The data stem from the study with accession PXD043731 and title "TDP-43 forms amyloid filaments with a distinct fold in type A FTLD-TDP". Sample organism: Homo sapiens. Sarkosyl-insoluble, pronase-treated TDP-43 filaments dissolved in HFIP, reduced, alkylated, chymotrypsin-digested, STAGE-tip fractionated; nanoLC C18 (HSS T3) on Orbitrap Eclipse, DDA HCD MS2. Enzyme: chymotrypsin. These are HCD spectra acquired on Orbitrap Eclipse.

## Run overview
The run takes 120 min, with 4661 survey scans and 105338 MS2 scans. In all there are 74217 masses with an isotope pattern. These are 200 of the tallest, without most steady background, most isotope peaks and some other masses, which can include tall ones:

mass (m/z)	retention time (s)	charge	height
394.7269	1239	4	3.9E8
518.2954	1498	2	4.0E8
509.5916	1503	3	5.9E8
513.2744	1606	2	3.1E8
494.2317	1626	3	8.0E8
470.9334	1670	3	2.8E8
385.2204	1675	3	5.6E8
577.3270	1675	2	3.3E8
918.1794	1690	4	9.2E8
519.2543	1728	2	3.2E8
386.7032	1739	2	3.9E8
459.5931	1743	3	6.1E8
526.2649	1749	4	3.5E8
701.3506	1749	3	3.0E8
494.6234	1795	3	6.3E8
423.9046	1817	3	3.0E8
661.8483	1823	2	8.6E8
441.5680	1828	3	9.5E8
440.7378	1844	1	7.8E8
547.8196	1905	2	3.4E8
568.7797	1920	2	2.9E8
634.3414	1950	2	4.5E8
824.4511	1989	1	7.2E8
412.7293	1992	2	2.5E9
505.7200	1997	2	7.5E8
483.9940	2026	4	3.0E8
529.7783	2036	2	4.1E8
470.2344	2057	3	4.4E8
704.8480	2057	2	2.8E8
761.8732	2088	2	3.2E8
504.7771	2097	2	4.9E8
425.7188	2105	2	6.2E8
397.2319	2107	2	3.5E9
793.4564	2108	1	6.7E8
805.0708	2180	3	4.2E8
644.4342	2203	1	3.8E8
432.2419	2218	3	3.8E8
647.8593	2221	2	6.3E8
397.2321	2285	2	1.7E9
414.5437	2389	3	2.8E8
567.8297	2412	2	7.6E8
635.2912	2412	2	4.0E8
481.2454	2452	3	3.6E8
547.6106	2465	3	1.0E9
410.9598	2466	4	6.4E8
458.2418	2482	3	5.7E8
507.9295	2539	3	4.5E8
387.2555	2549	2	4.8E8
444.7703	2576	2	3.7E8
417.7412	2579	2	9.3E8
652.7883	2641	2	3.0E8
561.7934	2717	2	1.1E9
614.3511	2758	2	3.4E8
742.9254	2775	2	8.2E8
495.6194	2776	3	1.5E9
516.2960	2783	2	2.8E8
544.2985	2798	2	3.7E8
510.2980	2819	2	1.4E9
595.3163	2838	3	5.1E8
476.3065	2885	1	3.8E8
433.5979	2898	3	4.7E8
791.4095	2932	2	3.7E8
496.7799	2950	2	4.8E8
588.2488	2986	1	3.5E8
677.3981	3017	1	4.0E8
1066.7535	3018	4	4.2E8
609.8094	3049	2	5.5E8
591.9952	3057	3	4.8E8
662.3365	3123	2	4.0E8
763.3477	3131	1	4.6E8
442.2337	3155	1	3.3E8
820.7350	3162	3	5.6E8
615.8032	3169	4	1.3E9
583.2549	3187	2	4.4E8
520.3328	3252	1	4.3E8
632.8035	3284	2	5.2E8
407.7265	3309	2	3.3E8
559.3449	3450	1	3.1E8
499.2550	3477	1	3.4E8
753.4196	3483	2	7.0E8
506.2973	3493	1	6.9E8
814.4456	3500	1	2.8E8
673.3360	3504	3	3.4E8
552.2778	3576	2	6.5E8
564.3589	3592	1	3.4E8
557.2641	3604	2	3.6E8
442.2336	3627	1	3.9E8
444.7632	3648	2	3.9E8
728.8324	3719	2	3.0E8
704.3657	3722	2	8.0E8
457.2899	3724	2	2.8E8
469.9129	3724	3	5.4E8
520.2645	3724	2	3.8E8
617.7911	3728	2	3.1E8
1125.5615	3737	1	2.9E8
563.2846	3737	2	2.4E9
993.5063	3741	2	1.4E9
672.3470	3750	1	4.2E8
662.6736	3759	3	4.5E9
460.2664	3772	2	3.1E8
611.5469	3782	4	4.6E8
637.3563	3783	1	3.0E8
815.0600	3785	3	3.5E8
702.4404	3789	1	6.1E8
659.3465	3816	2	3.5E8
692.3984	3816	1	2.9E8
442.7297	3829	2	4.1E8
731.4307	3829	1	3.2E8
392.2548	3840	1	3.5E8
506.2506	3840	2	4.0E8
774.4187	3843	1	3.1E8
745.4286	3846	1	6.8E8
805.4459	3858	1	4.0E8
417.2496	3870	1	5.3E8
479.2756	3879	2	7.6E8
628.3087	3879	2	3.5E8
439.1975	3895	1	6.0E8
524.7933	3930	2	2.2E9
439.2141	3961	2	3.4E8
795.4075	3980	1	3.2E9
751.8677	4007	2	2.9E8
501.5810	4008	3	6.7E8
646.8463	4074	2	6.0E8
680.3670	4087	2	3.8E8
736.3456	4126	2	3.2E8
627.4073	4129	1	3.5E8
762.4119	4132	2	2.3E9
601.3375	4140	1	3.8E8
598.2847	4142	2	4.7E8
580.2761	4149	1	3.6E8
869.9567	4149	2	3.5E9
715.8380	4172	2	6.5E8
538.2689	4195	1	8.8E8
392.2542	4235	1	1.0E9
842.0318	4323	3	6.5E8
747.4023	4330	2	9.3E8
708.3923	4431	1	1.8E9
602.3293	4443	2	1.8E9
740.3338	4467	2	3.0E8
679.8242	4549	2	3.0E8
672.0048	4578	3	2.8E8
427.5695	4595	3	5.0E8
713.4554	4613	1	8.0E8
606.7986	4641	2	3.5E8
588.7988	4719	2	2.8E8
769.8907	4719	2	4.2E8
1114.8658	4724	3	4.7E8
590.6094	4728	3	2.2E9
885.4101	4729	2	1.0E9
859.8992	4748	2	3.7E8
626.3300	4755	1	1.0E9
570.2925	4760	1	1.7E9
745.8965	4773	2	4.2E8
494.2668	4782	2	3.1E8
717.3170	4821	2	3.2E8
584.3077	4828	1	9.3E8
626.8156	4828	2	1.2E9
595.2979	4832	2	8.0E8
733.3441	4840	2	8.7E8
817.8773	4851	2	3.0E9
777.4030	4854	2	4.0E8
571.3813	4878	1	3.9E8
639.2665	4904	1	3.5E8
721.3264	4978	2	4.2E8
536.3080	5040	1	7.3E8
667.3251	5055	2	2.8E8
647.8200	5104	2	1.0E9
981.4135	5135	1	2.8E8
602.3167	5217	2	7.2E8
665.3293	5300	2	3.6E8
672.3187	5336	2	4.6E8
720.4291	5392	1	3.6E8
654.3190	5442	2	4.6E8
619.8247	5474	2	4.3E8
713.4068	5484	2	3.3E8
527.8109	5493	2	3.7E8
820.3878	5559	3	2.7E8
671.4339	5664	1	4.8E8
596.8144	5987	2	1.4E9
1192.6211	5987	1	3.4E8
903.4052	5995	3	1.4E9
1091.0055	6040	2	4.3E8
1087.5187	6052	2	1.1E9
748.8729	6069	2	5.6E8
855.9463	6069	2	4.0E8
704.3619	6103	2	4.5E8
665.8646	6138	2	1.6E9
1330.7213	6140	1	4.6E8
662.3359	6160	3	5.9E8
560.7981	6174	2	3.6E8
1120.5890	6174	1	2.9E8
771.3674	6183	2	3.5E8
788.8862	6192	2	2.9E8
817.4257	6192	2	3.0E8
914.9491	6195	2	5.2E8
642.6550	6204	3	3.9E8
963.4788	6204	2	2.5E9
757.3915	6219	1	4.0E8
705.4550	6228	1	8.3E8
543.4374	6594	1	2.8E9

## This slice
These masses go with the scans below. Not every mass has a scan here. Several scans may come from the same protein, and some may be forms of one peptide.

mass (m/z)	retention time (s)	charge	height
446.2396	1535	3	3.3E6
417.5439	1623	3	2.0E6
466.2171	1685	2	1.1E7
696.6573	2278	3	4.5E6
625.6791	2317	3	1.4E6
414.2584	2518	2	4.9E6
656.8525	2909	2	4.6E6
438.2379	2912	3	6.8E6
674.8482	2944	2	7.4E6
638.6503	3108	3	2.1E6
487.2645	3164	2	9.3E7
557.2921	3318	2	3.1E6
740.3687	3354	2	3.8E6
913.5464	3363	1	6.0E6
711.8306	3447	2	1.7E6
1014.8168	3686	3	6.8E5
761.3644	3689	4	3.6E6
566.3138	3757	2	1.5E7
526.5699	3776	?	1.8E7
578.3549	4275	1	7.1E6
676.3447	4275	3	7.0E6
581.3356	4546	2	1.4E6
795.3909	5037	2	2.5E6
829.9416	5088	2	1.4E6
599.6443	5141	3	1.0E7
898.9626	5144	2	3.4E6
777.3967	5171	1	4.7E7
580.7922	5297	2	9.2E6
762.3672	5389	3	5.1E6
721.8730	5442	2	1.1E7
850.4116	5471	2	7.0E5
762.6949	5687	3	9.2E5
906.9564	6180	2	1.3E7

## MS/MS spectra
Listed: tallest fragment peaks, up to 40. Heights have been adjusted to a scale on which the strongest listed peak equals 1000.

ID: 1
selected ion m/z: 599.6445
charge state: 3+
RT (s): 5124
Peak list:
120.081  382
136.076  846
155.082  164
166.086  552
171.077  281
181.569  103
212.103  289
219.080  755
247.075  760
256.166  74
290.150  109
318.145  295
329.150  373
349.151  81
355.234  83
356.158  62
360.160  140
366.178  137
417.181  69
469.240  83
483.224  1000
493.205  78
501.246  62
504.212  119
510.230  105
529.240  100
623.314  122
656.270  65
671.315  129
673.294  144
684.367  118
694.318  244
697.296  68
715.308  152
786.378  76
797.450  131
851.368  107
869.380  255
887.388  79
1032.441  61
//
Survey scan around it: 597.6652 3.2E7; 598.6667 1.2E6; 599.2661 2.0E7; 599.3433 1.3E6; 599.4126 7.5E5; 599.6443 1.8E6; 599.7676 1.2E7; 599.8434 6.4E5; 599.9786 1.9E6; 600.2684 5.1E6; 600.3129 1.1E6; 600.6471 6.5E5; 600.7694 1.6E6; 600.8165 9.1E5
Fragment assignments:
166.086 → y1 +F
671.315 → y6
887.388 → y8 +DT
684.367 → b6
797.450 → b7 +I
869.380 → y8-H2O
120.081 → F immonium
Putative peptide: KDVNINIIDTPGHVDF
Certainty: 0.90
Alternatives: none

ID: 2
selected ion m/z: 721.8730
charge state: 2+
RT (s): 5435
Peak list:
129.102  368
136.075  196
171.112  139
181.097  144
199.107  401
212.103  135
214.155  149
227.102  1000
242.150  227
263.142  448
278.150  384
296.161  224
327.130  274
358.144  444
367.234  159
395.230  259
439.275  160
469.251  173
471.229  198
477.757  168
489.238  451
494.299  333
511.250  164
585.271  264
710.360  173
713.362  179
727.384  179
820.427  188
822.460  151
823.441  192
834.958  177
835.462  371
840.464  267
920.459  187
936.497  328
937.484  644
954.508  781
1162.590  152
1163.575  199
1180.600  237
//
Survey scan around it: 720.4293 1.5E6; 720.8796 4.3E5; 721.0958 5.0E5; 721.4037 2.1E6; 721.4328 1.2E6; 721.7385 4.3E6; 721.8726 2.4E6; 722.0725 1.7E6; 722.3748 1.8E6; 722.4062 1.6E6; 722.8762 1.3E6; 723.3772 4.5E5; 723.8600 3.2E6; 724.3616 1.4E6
Fragment assignments:
263.142 → y2 +ML
489.238 → y4 +PE
242.150 → b2 +QL
727.384 → b6
840.464 → b7 +I
954.508 → b8 +N
477.757 → b8^2
1180.600 → b10 +PE
471.229 → y4-H2O
585.271 → y5-H2O
710.360 → b6-NH3
822.460 → b7-H2O
823.441 → b7-NH3
936.497 → b8-H2O
937.484 → b8-NH3
1162.590 → b10-H2O
1163.575 → b10-NH3
214.155 → a2
713.362 → precursor-NH3^2
199.107 → internal PE-CO
212.103 → internal NP
227.102 → internal PE
358.144 → internal PME
Putative peptide: QLKPMEINPEML
Certainty: 0.90
Alternatives: none

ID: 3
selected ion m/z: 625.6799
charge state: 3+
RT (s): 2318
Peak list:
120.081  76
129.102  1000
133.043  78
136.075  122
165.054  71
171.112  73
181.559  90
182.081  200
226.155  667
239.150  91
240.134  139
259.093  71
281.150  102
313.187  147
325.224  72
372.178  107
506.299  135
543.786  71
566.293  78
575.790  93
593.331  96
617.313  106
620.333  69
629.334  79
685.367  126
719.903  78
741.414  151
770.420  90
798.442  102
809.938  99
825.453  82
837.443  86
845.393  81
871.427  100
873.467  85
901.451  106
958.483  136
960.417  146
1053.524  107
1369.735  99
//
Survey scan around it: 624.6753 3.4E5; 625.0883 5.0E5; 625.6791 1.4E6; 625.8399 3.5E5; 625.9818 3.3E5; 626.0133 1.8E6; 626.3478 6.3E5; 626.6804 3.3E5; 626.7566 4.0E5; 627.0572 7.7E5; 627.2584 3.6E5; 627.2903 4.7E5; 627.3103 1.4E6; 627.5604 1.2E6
Fragment assignments:
182.081 → y1 +Y
281.150 → y2 +V
506.299 → y4 +PK
593.331 → y5 +S
809.938 → y14^2
741.414 → b6
1369.735 → b12
685.367 → b12^2
239.150 → b2-H2O
240.134 → b2-NH3
120.081 → b2-H2O^2
313.187 → internal SPK
325.224 → internal PKV
372.178 → internal IEE
136.075 → Y immonium
Putative peptide: KQIEELKGQEVSPKVY
Certainty: 0.90
Alternatives: none

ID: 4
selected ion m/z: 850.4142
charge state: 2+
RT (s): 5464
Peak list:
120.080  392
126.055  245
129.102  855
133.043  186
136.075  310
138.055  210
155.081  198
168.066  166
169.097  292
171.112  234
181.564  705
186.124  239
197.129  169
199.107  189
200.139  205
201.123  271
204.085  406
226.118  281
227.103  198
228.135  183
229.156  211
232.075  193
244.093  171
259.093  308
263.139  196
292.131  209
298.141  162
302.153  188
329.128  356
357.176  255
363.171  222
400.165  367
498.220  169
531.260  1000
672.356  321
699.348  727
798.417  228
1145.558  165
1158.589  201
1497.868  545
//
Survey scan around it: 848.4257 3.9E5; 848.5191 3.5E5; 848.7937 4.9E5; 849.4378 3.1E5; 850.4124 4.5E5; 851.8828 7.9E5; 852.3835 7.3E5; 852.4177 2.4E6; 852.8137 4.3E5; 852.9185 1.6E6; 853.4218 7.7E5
Fragment assignments:
363.171 → y3 +C(+57.02)AL
531.260 → y5 +PA
699.348 → y7 +PA
798.417 → y8 +V
171.112 → b2 +GL
133.043 → C(cam) immonium
Putative peptide: GLEEESLGSVPAPAC(+57.02)AL
Certainty: 0.90
Alternatives: none

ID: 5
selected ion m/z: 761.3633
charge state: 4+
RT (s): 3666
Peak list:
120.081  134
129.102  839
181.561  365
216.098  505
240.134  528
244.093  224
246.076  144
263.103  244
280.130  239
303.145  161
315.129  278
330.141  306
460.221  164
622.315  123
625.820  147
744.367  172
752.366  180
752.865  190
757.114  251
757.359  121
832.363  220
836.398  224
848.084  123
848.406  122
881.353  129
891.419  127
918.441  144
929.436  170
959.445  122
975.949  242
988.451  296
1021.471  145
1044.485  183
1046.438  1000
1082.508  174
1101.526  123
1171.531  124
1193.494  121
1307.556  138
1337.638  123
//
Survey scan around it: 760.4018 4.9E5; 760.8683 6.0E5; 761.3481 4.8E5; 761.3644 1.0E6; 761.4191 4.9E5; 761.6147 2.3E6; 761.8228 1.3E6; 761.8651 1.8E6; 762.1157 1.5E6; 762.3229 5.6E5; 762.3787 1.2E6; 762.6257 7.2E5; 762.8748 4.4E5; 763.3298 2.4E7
Fragment assignments:
280.130 → y2 +NF
622.315 → y5 +DKV
1337.638 → y11
918.441 → y16^2
975.949 → y17^2 +D
1044.485 → y18^2 +H
848.084 → y23^3
263.103 → y2-NH3
303.145 → y5-NH3^2
240.134 → b2-H2O
757.114 → precursor-NH3^4
315.129 → internal NEA
120.081 → F immonium
757.359 → precursor-NH3^4+i
Putative peptide: EKNEAIQAAHDAVAQEGQC(+57.02)RVDDKVNF
Certainty: 0.90
Alternatives: none

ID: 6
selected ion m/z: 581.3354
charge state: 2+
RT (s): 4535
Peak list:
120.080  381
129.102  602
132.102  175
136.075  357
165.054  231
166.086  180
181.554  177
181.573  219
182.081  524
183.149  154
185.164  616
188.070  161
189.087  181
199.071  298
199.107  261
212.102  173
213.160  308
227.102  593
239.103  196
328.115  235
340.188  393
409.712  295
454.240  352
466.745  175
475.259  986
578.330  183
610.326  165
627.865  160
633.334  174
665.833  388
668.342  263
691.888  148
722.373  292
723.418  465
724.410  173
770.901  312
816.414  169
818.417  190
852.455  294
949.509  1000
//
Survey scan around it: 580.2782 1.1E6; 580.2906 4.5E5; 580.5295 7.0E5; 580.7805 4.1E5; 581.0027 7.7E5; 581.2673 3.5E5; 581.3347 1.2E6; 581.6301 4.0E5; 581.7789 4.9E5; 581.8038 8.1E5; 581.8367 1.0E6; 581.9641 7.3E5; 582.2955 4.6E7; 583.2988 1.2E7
Fragment assignments:
132.102 → y1 +L
454.240 → y4 +HGQ
610.326 → y6 +GV
723.418 → y7 +L
852.455 → y8 +E
949.509 → y9 +P
475.259 → y9^2
213.160 → b2 +VL
466.745 → y9-NH3^2
185.164 → a2
340.188 → internal LPE
633.334 → internal PELGVH
Putative peptide: VLPELGVHGQL
Certainty: 0.98
Alternatives: none

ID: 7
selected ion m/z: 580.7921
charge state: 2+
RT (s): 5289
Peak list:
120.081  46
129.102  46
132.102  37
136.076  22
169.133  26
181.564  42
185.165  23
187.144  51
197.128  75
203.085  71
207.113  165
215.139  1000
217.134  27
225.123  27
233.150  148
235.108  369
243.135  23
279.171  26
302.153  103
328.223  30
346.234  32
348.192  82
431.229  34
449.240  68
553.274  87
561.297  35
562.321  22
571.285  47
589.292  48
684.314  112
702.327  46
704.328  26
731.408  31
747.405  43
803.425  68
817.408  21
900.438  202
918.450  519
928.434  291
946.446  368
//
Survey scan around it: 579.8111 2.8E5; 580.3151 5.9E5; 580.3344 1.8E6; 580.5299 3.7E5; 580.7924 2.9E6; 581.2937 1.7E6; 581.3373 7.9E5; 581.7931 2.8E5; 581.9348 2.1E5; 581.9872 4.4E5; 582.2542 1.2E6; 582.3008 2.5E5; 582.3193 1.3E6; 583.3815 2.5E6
Fragment assignments:
215.139 → y2 +PV
803.425 → y7
918.450 → y8 +D
243.135 → b2 +EL
571.285 → b5 +DGR
702.327 → b6 +M
946.446 → b8 +PF
197.128 → y2-H2O
900.438 → y8-H2O
225.123 → b2-H2O
553.274 → b5-H2O
684.314 → b6-H2O
928.434 → b8-H2O
120.081 → F immonium
Putative peptide: ELDGRMPFPV
Certainty: 0.99
Alternatives: none

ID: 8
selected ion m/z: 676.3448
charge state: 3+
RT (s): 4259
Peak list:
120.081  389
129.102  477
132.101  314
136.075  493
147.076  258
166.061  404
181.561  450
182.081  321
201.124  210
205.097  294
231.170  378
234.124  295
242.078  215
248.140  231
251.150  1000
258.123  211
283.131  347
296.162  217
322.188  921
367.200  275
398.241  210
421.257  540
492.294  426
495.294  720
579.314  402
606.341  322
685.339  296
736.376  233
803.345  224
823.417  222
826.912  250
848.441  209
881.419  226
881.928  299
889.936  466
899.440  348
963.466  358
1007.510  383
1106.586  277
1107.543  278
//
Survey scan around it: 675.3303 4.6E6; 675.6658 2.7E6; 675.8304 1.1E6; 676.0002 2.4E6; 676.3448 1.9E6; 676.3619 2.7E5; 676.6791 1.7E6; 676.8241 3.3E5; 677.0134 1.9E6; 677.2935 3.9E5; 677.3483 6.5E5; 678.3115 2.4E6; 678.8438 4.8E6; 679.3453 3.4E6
Fragment assignments:
132.101 → y1 +L
231.170 → y2 +V
251.150 → b2 +IH
322.188 → b3 +A
421.257 → b4 +V
492.294 → b5 +A
606.341 → b6 +N
848.441 → b8 +NQ
963.466 → b9 +D
826.912 → b15^2
889.936 → b17-H2O^2
120.081 → F immonium
Putative peptide: IHAVANNQDKLGFEDGSVL
Certainty: 0.99
Alternatives: none

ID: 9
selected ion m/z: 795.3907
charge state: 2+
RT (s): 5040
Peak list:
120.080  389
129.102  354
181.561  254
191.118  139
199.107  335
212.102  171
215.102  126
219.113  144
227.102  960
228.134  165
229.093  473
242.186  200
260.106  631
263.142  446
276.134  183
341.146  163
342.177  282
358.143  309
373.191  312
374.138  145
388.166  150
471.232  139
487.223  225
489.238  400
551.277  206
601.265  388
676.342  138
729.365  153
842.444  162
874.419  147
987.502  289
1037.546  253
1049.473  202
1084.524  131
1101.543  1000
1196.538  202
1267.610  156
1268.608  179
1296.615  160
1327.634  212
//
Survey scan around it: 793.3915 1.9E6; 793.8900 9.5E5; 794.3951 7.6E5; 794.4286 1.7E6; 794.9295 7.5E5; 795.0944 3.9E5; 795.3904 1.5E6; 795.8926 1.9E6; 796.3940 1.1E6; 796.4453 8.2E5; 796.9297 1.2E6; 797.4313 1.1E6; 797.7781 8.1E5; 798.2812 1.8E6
Against scan 2, this peptide measures about 147.04 Da heavier. Shared peaks include that scan's y2 and y4. Moved by the same mass, divided by the ion's charge: that scan's b6 to 874.419 (b7 here), b7 to 987.502 (b8 here), b8 to 1101.543 (b9 here), b8^2 to 551.277 (b9^2 here), b10 to 1327.634 (b11 here).
Fragment assignments:
263.142 → y2 +ML
489.238 → y4 +PE
260.106 → b2 +MQ
373.191 → b3 +L
874.419 → b7
987.502 → b8 +I
1101.543 → b9 +N
551.277 → b9^2
1327.634 → b11 +PE
471.232 → y4-H2O
1037.546 → b9-CH4SO
1084.524 → b9-NH3
341.146 → internal NPE
358.143 → internal PEM
374.138 → internal PM(+15.99)E
487.223 → internal PM(+15.99)EI
601.265 → internal PM(+15.99)EIN
Putative peptide: MQLKPM(+15.99)EINPEML
Certainty: 0.99
Alternatives: none

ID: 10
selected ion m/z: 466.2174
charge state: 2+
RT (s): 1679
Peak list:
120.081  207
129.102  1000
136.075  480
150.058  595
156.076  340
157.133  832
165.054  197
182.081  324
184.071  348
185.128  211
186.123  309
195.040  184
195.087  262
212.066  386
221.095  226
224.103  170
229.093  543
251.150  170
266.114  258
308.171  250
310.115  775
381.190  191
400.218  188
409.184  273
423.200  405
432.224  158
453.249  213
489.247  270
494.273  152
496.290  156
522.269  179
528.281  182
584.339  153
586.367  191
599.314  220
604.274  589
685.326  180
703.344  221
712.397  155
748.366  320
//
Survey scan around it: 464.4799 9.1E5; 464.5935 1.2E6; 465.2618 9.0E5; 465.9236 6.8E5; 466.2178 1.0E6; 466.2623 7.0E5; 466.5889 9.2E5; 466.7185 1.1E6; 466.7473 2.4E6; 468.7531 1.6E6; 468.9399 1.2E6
Fragment assignments:
182.081 → y1 +Y
432.224 → y3 +HL
489.247 → y4 +G
604.274 → y5 +D
703.344 → y6 +V
229.093 → b2 +NN
685.326 → y6-H2O
212.066 → b2-NH3
308.171 → internal GHL
310.115 → internal DGH
409.184 → internal VDGH
423.200 → internal DGHL
136.075 → Y immonium
Putative peptide: NNVDGHLY
Certainty: 0.99
Alternatives: none

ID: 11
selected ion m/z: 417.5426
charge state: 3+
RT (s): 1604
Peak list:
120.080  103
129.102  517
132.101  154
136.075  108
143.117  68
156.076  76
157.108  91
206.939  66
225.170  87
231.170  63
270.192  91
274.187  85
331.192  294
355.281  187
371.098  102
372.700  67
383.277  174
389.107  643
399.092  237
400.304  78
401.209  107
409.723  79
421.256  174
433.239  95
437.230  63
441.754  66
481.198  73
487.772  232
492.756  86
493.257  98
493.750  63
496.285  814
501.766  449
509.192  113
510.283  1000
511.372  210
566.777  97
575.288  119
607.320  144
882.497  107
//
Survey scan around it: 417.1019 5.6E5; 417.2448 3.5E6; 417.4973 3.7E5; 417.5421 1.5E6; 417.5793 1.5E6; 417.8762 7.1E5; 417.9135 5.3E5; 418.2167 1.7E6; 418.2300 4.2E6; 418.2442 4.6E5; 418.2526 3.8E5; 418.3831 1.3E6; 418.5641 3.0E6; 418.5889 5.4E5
Fragment assignments:
421.256 → y3 +VRF
607.320 → y5 +GE
575.288 → y9^2
501.766 → y8-H2O^2
566.777 → y9-NH3^2
120.080 → F immonium
Putative peptide: TEREQGEVRF
Certainty: 0.90
Alternatives: none

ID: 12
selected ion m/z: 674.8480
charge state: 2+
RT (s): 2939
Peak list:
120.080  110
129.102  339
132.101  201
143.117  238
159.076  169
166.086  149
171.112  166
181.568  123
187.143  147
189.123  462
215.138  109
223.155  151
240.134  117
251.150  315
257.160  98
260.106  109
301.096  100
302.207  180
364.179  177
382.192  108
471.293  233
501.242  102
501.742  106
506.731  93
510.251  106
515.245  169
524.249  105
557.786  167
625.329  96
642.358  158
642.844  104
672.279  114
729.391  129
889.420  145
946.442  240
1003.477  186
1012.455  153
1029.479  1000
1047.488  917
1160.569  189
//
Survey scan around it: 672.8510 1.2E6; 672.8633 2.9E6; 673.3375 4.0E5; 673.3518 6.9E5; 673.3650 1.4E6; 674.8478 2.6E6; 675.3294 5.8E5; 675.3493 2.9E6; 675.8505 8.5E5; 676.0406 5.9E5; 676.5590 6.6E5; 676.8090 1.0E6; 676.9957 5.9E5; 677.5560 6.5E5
Fragment assignments:
132.101 → y1 +L
189.123 → y2 +G
302.207 → y3 +I
257.160 → b2 +KQ
471.293 → b4 +TI
642.358 → b6 +GN
729.391 → b7 +S
889.420 → b8 +C(+57.02)
946.442 → b9 +G
1047.488 → b10 +T
524.249 → b10^2
1160.569 → b11 +I
171.112 → y2-H2O
240.134 → b2-NH3
625.329 → b6-NH3
1029.479 → b10-H2O
515.245 → b10-H2O^2
159.076 → internal GT
187.143 → internal TI-CO
215.138 → internal TI
Putative peptide: KQTIGNSC(+57.02)GTIGL
Certainty: 0.99
Alternatives: none

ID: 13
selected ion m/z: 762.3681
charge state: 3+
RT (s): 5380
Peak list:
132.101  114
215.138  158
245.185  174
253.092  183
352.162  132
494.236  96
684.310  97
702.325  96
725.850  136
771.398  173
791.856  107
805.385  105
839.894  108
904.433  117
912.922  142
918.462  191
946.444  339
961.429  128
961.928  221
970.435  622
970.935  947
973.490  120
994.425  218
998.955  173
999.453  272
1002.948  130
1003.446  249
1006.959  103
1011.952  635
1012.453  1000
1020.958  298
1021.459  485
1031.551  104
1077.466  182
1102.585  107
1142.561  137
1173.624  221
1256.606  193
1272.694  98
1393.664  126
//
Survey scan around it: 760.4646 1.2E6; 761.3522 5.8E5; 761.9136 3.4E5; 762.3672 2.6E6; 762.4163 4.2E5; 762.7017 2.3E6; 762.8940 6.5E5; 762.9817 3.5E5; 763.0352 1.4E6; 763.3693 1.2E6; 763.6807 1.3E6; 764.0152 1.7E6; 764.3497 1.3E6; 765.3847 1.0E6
Fragment assignments:
132.101 → y1 +L
245.185 → y2 +L
702.325 → b6
946.444 → b8 +PF
1142.561 → b10 +PV
1256.606 → b11 +N
1393.664 → b12 +H
725.850 → b13^2 +G
912.922 → b17^2
970.435 → b18^2 +D
1020.958 → b19^2 +T
684.310 → b6-H2O
839.894 → b16-NH3^2
961.429 → b18-H2O^2
961.928 → b18-NH3^2
1011.952 → b19-H2O^2
1012.453 → b19-NH3^2
215.138 → a2
970.935 → b18^2+i
1021.459 → b19^2+i
Putative peptide: ELDGRMPFPVNHGASSEDTLL
Certainty: 0.99
Alternatives: none
Probably mixed in: DHVAALFPGDVDRL (2+), giving b2 253.092, b3 352.162, b5 494.236, y7 771.398, y8 918.462, y9 1031.551, y10 1102.585, y11 1173.624, y12 1272.694

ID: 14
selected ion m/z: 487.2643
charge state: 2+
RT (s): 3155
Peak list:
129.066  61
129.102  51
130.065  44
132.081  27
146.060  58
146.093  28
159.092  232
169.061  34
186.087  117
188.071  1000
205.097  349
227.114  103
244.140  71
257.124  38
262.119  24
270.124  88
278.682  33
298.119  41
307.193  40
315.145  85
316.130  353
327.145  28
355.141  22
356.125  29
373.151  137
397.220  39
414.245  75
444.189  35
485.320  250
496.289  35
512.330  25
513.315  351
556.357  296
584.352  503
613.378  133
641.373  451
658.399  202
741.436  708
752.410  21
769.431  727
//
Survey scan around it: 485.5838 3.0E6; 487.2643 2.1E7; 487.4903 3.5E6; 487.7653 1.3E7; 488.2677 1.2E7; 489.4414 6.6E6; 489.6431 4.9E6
Fragment assignments:
205.097 → y1 +W
244.140 → b2 +SR
414.245 → b4 +LG
513.315 → b5 +V
584.352 → b6 +A
641.373 → b7 +G
769.431 → b8 +Q
315.145 → y2-H2O
316.130 → y2-NH3
373.151 → y3-NH3
444.189 → y4-NH3
227.114 → b2-NH3
397.220 → b4-NH3
496.289 → b5-NH3
752.410 → b8-NH3
485.320 → a5
556.357 → a6
613.378 → a7
741.436 → a8
129.066 → internal AG
186.087 → internal GQ
257.124 → internal AGQ
159.092 → W immonium
Putative peptide: SRLGVAGQW
Certainty: 0.99
Alternatives: none

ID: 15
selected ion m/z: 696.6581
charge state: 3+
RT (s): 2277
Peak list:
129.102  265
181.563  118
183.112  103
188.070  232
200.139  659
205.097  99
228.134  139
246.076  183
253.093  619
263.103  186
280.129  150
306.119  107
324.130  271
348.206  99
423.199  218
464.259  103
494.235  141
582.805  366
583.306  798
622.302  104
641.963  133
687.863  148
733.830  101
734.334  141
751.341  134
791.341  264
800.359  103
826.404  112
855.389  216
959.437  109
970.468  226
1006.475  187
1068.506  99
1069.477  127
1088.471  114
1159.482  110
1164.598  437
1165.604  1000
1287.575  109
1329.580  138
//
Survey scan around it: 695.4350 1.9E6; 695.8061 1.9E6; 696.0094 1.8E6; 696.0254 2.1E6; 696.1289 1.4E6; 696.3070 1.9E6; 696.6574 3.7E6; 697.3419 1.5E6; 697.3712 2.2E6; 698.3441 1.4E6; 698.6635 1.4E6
Fragment assignments:
280.129 → y2 +NF
253.093 → b2 +HD
324.130 → b3 +A
423.199 → b4 +V
494.235 → b5 +A
622.302 → b6 +Q
751.341 → b7 +E
733.830 → b13^2
791.341 → b14^2 +D
855.389 → b15^2 +K
263.103 → y2-NH3
306.119 → b3-H2O
734.334 → b13^2+i
Putative peptide: HDAVAQEGQC(+57.02)RVDDKVNF
Certainty: 0.99
Alternatives: none

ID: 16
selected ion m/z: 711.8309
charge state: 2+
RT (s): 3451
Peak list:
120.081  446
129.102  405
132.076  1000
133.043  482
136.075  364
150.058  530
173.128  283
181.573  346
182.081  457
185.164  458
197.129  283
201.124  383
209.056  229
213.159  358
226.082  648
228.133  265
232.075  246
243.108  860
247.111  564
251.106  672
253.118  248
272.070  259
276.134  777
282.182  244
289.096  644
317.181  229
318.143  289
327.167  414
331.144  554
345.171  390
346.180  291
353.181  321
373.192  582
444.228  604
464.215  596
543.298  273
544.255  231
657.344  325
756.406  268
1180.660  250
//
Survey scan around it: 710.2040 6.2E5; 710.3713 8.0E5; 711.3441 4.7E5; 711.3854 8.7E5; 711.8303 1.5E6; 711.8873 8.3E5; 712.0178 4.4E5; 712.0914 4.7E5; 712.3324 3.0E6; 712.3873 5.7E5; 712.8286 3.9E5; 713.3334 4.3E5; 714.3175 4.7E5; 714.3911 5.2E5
Fragment assignments:
150.058 → y1 +M
251.106 → y2 +T
213.159 → b2 +VL
373.192 → b3 +C(+57.02)
444.228 → b4 +A
543.298 → b5 +V
657.344 → b7 +GG
756.406 → b8 +V
185.164 → a2
228.133 → internal AVG
331.144 → internal C(+57.02)AV
133.043 → C(cam) immonium
Putative peptide: VLC(+57.02)AVGGVQC(+57.02)QTM
Certainty: 0.99
Alternatives: none

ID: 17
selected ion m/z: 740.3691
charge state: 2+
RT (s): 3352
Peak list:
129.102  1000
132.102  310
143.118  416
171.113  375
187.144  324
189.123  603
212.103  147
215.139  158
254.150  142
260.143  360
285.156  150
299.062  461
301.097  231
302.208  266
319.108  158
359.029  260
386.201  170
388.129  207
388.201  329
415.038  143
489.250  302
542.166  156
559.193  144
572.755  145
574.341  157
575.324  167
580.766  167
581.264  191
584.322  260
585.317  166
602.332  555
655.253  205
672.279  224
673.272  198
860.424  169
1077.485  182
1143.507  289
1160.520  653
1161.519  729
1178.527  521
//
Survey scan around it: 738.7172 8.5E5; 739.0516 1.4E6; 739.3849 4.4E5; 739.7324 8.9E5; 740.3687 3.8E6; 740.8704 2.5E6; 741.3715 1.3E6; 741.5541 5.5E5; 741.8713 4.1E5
Relative to scan 12, this peptide measures about 131.04 Da heavier. Shared peaks include scan 12's y1, y2 and y3. Shifted by that mass: scan 12's b2 to 388.201 (b3 here), b4 to 602.332 (b5 here), b7 to 860.424 (b8 here), b9 to 1077.485 (b10 here), b10 to 1178.527 (b11 here).
Fragment assignments:
132.102 → y1 +L
189.123 → y2 +G
302.208 → y3 +I
260.143 → b2 +MK
388.201 → b3 +Q
489.250 → b4 +T
602.332 → b5 +I
860.424 → b8 +GNS
1077.485 → b10 +C(+57.02)G
1178.527 → b11 +T
171.113 → y2-H2O
584.322 → b5-H2O
1160.520 → b11-H2O
580.766 → b11-H2O^2
574.341 → a5
187.144 → internal TI-CO
215.139 → internal TI
285.156 → internal IGN
301.097 → internal C(+57.02)GT-H2O
319.108 → internal C(+57.02)GT
386.201 → internal TIGN
581.264 → b11-H2O^2+i
1161.519 → b11-H2O+i
Putative peptide: MKQTIGNSC(+57.02)GTIGL
Certainty: 0.99
Alternatives: none

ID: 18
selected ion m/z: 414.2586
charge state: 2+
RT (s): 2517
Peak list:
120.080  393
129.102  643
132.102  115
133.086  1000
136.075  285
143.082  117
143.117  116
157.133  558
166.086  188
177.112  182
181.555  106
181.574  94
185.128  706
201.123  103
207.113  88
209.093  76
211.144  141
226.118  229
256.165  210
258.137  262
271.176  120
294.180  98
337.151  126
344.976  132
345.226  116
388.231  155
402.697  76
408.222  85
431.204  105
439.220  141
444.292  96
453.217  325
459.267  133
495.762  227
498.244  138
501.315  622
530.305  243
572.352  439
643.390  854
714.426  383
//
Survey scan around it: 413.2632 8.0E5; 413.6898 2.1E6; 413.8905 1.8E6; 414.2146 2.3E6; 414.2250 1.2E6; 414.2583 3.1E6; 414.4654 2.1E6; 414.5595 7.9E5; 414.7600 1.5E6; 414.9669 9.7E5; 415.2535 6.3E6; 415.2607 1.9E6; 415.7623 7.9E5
Fragment assignments:
132.102 → y1 +L
345.226 → y3 +GR
444.292 → y4 +V
501.315 → y5 +G
572.352 → y6 +A
643.390 → y7 +A
714.426 → y8 +A
185.128 → b2 +LA
256.165 → b3 +A
271.176 → y2-NH3
157.133 → a2
143.082 → internal AA
Putative peptide: LAAAGVGRL
Certainty: 0.99
Alternatives: none

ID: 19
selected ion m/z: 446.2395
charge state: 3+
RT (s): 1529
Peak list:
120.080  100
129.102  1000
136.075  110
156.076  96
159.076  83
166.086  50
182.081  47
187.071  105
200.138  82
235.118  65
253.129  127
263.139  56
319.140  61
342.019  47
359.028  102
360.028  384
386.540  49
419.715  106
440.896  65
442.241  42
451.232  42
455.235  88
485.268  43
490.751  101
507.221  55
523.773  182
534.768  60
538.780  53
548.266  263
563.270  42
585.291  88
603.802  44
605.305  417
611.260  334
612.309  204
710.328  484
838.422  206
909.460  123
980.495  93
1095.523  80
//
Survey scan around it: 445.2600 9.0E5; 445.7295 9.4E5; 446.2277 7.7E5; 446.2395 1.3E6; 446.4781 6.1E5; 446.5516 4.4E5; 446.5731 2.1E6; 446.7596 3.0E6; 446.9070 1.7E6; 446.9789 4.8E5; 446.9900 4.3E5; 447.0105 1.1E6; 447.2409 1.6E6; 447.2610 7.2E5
Fragment assignments:
166.086 → y1 +F
451.232 → y3 +RE
611.260 → y4 +C(+57.02)
710.328 → y5 +V
838.422 → y6 +K
419.715 → y6^2
909.460 → y7 +A
455.235 → y7^2
980.495 → y8 +A
490.751 → y8^2
1095.523 → y9 +D
548.266 → y9^2
612.309 → y10^2 +K
603.802 → y10-NH3^2
159.076 → internal DA-CO
187.071 → internal DA
200.138 → internal AK
120.080 → F immonium
Putative peptide: LKDAAKVC(+57.02)REF
Certainty: 0.99
Alternatives: none

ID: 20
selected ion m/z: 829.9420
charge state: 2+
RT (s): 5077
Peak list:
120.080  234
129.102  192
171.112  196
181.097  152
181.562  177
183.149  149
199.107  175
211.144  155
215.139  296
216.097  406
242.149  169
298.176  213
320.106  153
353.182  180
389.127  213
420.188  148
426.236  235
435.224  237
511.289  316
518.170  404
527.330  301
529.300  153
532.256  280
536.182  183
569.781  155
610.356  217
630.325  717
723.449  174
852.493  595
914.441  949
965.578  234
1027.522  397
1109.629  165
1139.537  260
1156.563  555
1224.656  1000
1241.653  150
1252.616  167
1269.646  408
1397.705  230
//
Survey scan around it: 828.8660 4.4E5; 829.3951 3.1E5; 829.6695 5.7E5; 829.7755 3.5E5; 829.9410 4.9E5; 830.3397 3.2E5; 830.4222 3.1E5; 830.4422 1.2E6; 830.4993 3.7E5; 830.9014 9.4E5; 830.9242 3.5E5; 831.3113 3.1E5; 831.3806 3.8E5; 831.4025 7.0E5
Fragment assignments:
435.224 → y4
527.330 → b5
723.449 → b7 +PV
852.493 → b8 +E
965.578 → b9 +I
1109.629 → b11 +GS
1224.656 → b12 +D
120.080 → F immonium
Putative peptide: VRSIAPVEIGSDPTAF
Certainty: 0.90
Alternatives: none

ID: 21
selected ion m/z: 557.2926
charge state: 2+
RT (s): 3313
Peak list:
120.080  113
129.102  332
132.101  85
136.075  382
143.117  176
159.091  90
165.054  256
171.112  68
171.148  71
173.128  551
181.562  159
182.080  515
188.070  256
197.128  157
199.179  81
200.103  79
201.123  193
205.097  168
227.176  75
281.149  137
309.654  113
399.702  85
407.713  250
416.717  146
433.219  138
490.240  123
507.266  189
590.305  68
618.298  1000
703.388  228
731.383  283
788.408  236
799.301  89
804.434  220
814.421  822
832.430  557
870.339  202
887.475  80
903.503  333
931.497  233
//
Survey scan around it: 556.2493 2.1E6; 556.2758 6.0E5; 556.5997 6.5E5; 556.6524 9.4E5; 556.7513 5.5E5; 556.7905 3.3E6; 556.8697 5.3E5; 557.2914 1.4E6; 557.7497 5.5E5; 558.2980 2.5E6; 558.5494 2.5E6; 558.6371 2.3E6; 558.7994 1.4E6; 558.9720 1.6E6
Fragment assignments:
182.080 → y1 +Y
281.149 → y2 +V
433.219 → b3 +RFE
490.240 → b4 +G
618.298 → b5 +Q
309.654 → b5^2
731.383 → b6 +I
832.430 → b7 +T
416.717 → b7^2
931.497 → b8 +V
814.421 → b7-H2O
407.713 → b7-H2O^2
590.305 → a5
703.388 → a6
804.434 → a7
903.503 → a8
173.128 → internal TV-CO
201.123 → internal TV
120.080 → F immonium
136.075 → Y immonium
Putative peptide: RFEGQITVY selected as M+1
Certainty: 0.99
Alternatives: none

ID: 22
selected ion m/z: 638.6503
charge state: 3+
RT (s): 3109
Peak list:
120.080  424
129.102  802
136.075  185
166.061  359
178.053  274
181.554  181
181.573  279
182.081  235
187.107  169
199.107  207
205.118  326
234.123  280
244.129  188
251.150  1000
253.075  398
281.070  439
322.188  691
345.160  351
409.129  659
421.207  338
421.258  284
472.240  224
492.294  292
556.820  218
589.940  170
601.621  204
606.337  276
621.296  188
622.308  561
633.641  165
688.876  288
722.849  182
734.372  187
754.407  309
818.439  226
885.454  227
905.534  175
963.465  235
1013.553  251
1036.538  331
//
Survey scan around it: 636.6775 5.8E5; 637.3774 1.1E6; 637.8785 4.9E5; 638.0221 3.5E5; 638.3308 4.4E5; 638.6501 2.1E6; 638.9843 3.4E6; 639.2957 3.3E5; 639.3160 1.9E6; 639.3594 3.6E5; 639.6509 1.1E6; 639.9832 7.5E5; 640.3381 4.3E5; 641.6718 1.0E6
Relative to scan 8, this peptide measures about 113.08 Da lighter. The peaks in common include scan 8's b2, b3, b4, b5, b6 and b9.
Fragment assignments:
205.118 → y2 +SV
251.150 → b2 +IH
322.188 → b3 +A
421.258 → b4 +V
492.294 → b5 +A
606.337 → b6 +N
963.465 → b9 +NQD
187.107 → y2-H2O
244.129 → y3-H2O
120.080 → F immonium
Putative peptide: IHAVANNQDKLGFEDGSV
Certainty: 0.90
Alternatives: none

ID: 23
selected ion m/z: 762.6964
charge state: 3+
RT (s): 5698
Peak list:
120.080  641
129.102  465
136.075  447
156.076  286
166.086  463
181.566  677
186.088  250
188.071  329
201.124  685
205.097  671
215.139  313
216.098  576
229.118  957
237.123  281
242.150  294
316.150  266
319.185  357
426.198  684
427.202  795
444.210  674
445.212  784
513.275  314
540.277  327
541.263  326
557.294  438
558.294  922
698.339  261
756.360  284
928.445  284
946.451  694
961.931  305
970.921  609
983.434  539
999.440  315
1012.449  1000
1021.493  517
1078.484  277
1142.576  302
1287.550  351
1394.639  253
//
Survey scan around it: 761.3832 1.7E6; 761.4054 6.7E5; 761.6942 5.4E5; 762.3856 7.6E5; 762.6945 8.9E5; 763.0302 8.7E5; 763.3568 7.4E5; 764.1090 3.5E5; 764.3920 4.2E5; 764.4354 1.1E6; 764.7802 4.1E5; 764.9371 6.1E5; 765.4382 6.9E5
Relative to scan 13, this peptide measures about 0.98 Da heavier. Recurring here: scan 13's b8 and b10. Shifted by that mass, divided by the ion's charge: scan 13's b12 to 1394.639, b18^2 to 970.921.
Fragment assignments:
946.451 → b8
1142.576 → b10 +PV
1394.639 → b12 +N(+0.98)H
970.921 → b18^2
928.445 → b8-H2O
961.931 → b18-H2O^2
1012.449 → b19-H2O^2
215.139 → a2
216.098 → internal GAS
120.080 → F immonium
Putative peptide: ELDGRMPFPVN(+0.98)HGASSEDTLL
Certainty: 0.50
Alternatives: none of these 0.50

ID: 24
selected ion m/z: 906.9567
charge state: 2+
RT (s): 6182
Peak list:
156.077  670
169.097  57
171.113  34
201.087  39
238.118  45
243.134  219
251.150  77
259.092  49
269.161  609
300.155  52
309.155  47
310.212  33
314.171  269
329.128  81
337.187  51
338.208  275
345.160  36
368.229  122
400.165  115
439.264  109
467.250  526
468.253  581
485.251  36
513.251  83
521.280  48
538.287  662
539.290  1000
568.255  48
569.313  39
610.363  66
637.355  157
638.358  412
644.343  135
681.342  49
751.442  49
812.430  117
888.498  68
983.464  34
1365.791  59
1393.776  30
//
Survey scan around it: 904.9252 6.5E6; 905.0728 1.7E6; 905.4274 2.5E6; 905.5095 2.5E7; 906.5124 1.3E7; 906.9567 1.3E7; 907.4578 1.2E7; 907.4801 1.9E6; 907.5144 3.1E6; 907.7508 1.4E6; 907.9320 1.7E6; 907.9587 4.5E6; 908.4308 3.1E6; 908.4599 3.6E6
Against scan 4, the neutral mass is about 113.08 Da heavier. Recurring here: scan 4's b2. Shifted by that mass: that scan's y5 to 644.343 (y6 here), y7 to 812.430 (y8 here).
Fragment assignments:
644.343 → y6
812.430 → y8 +PA
171.113 → b2 +GL
300.155 → b3 +E
983.464 → b10-H2O
Putative peptide: GLEEESLGSVPAPAC(+57.02)ALL
Certainty: 0.60
Alternatives: none of these 0.40

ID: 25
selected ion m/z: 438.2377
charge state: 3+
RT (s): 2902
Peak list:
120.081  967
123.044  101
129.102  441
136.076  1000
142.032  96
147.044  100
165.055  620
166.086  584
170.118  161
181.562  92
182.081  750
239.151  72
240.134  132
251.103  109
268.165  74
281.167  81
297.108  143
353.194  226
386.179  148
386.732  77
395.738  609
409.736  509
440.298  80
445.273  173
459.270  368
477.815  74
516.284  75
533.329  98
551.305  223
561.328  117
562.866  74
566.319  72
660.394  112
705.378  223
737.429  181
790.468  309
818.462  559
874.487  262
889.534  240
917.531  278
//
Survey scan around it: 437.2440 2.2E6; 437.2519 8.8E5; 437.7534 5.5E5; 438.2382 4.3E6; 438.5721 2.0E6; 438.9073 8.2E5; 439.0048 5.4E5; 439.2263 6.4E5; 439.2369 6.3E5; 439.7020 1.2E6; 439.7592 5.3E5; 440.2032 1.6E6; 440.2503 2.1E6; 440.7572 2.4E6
Fragment assignments:
182.081 → y1 +Y
297.108 → y2 +D
551.305 → b5
705.378 → b7 +PG
353.194 → b7^2
818.462 → b8 +I
409.736 → b8^2
917.531 → b9 +V
459.270 → b9^2
566.319 → b11^2 +VD
240.134 → b3-H2O
790.468 → a8
889.534 → a9
268.165 → internal PGI
136.076 → Y immonium
Putative peptide: GSIHRPGIVVDY
Certainty: 0.99
Alternatives: none

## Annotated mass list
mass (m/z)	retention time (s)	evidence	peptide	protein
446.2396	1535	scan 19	LKDAAKVC(+57.02)REF	UCHL1
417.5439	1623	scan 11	TEREQGEVRF	UCHL1
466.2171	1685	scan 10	NNVDGHLY	UCHL1
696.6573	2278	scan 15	HDAVAQEGQC(+57.02)RVDDKVNF	UCHL1
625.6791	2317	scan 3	KQIEELKGQEVSPKVY	UCHL1
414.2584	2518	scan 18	LAAAGVGRL	MOCS3
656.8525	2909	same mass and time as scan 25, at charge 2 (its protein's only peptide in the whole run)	GSIHRPGIVVDY	ZNF326 (rests on one peptide)
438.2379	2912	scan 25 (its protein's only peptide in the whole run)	GSIHRPGIVVDY	ZNF326 (rests on one peptide)
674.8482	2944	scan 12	KQTIGNSC(+57.02)GTIGL	UCHL1
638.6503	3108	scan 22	IHAVANNQDKLGFEDGSV	UCHL1
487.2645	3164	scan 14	SRLGVAGQW	UCHL1
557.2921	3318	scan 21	RFEGQITVY selected as M+1	MOCS3
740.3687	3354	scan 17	MKQTIGNSC(+57.02)GTIGL	UCHL1
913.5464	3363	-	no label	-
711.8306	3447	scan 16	VLC(+57.02)AVGGVQC(+57.02)QTM	GFM1
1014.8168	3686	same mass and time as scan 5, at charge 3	EKNEAIQAAHDAVAQEGQC(+57.02)RVDDKVNF	UCHL1
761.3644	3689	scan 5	EKNEAIQAAHDAVAQEGQC(+57.02)RVDDKVNF	UCHL1
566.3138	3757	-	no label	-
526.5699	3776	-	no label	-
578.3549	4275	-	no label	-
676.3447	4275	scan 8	IHAVANNQDKLGFEDGSVL	UCHL1
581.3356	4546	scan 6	VLPELGVHGQL	MOCS3
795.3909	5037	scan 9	MQLKPM(+15.99)EINPEML	UCHL1
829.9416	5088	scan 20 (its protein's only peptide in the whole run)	VRSIAPVEIGSDPTAF	ANKMY2 (rests on one peptide)
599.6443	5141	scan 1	KDVNINIIDTPGHVDF	GFM1
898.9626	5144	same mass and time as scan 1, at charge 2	KDVNINIIDTPGHVDF	GFM1
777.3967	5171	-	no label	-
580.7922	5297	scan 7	ELDGRMPFPV	UCHL1
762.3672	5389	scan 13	ELDGRMPFPVNHGASSEDTLL	UCHL1
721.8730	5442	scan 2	QLKPMEINPEML	UCHL1
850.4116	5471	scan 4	GLEEESLGSVPAPAC(+57.02)AL	UCHL1
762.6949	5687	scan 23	ELDGRMPFPVN(+0.98)HGASSEDTLL (uncertain)	UCHL1, if the peptide is right
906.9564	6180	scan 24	GLEEESLGSVPAPAC(+57.02)ALL (uncertain)	UCHL1, if the peptide is right

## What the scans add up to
- Scans 1 and 16: 2 peptides of Elongation factor G, mitochondrial (GFM1, Q96RP9). These scans cover residues 112-127 and 144-156 of its 751 residues.
- Scans 2, 3, 4, 5, 7, 8, 9, 10, 11, 12, 13, 14, 15, 17, 19 and 22: 16 peptides of Ubiquitin carboxyl-terminal hydrolase isozyme L1 (UCHL1, P09936). These scans cover residues 1-13, 18-26, 33-49, 65-80, 82-114, 134-160 and 166-214 of its 223 residues. Scans 23 and 24 may belong here too.
- Scans 6, 18 and 21: 3 peptides of Adenylyltransferase and sulfurtransferase MOCS3 (MOCS3, O95396). These scans cover residues 68-78, 101-109 and 207-215 of its 460 residues.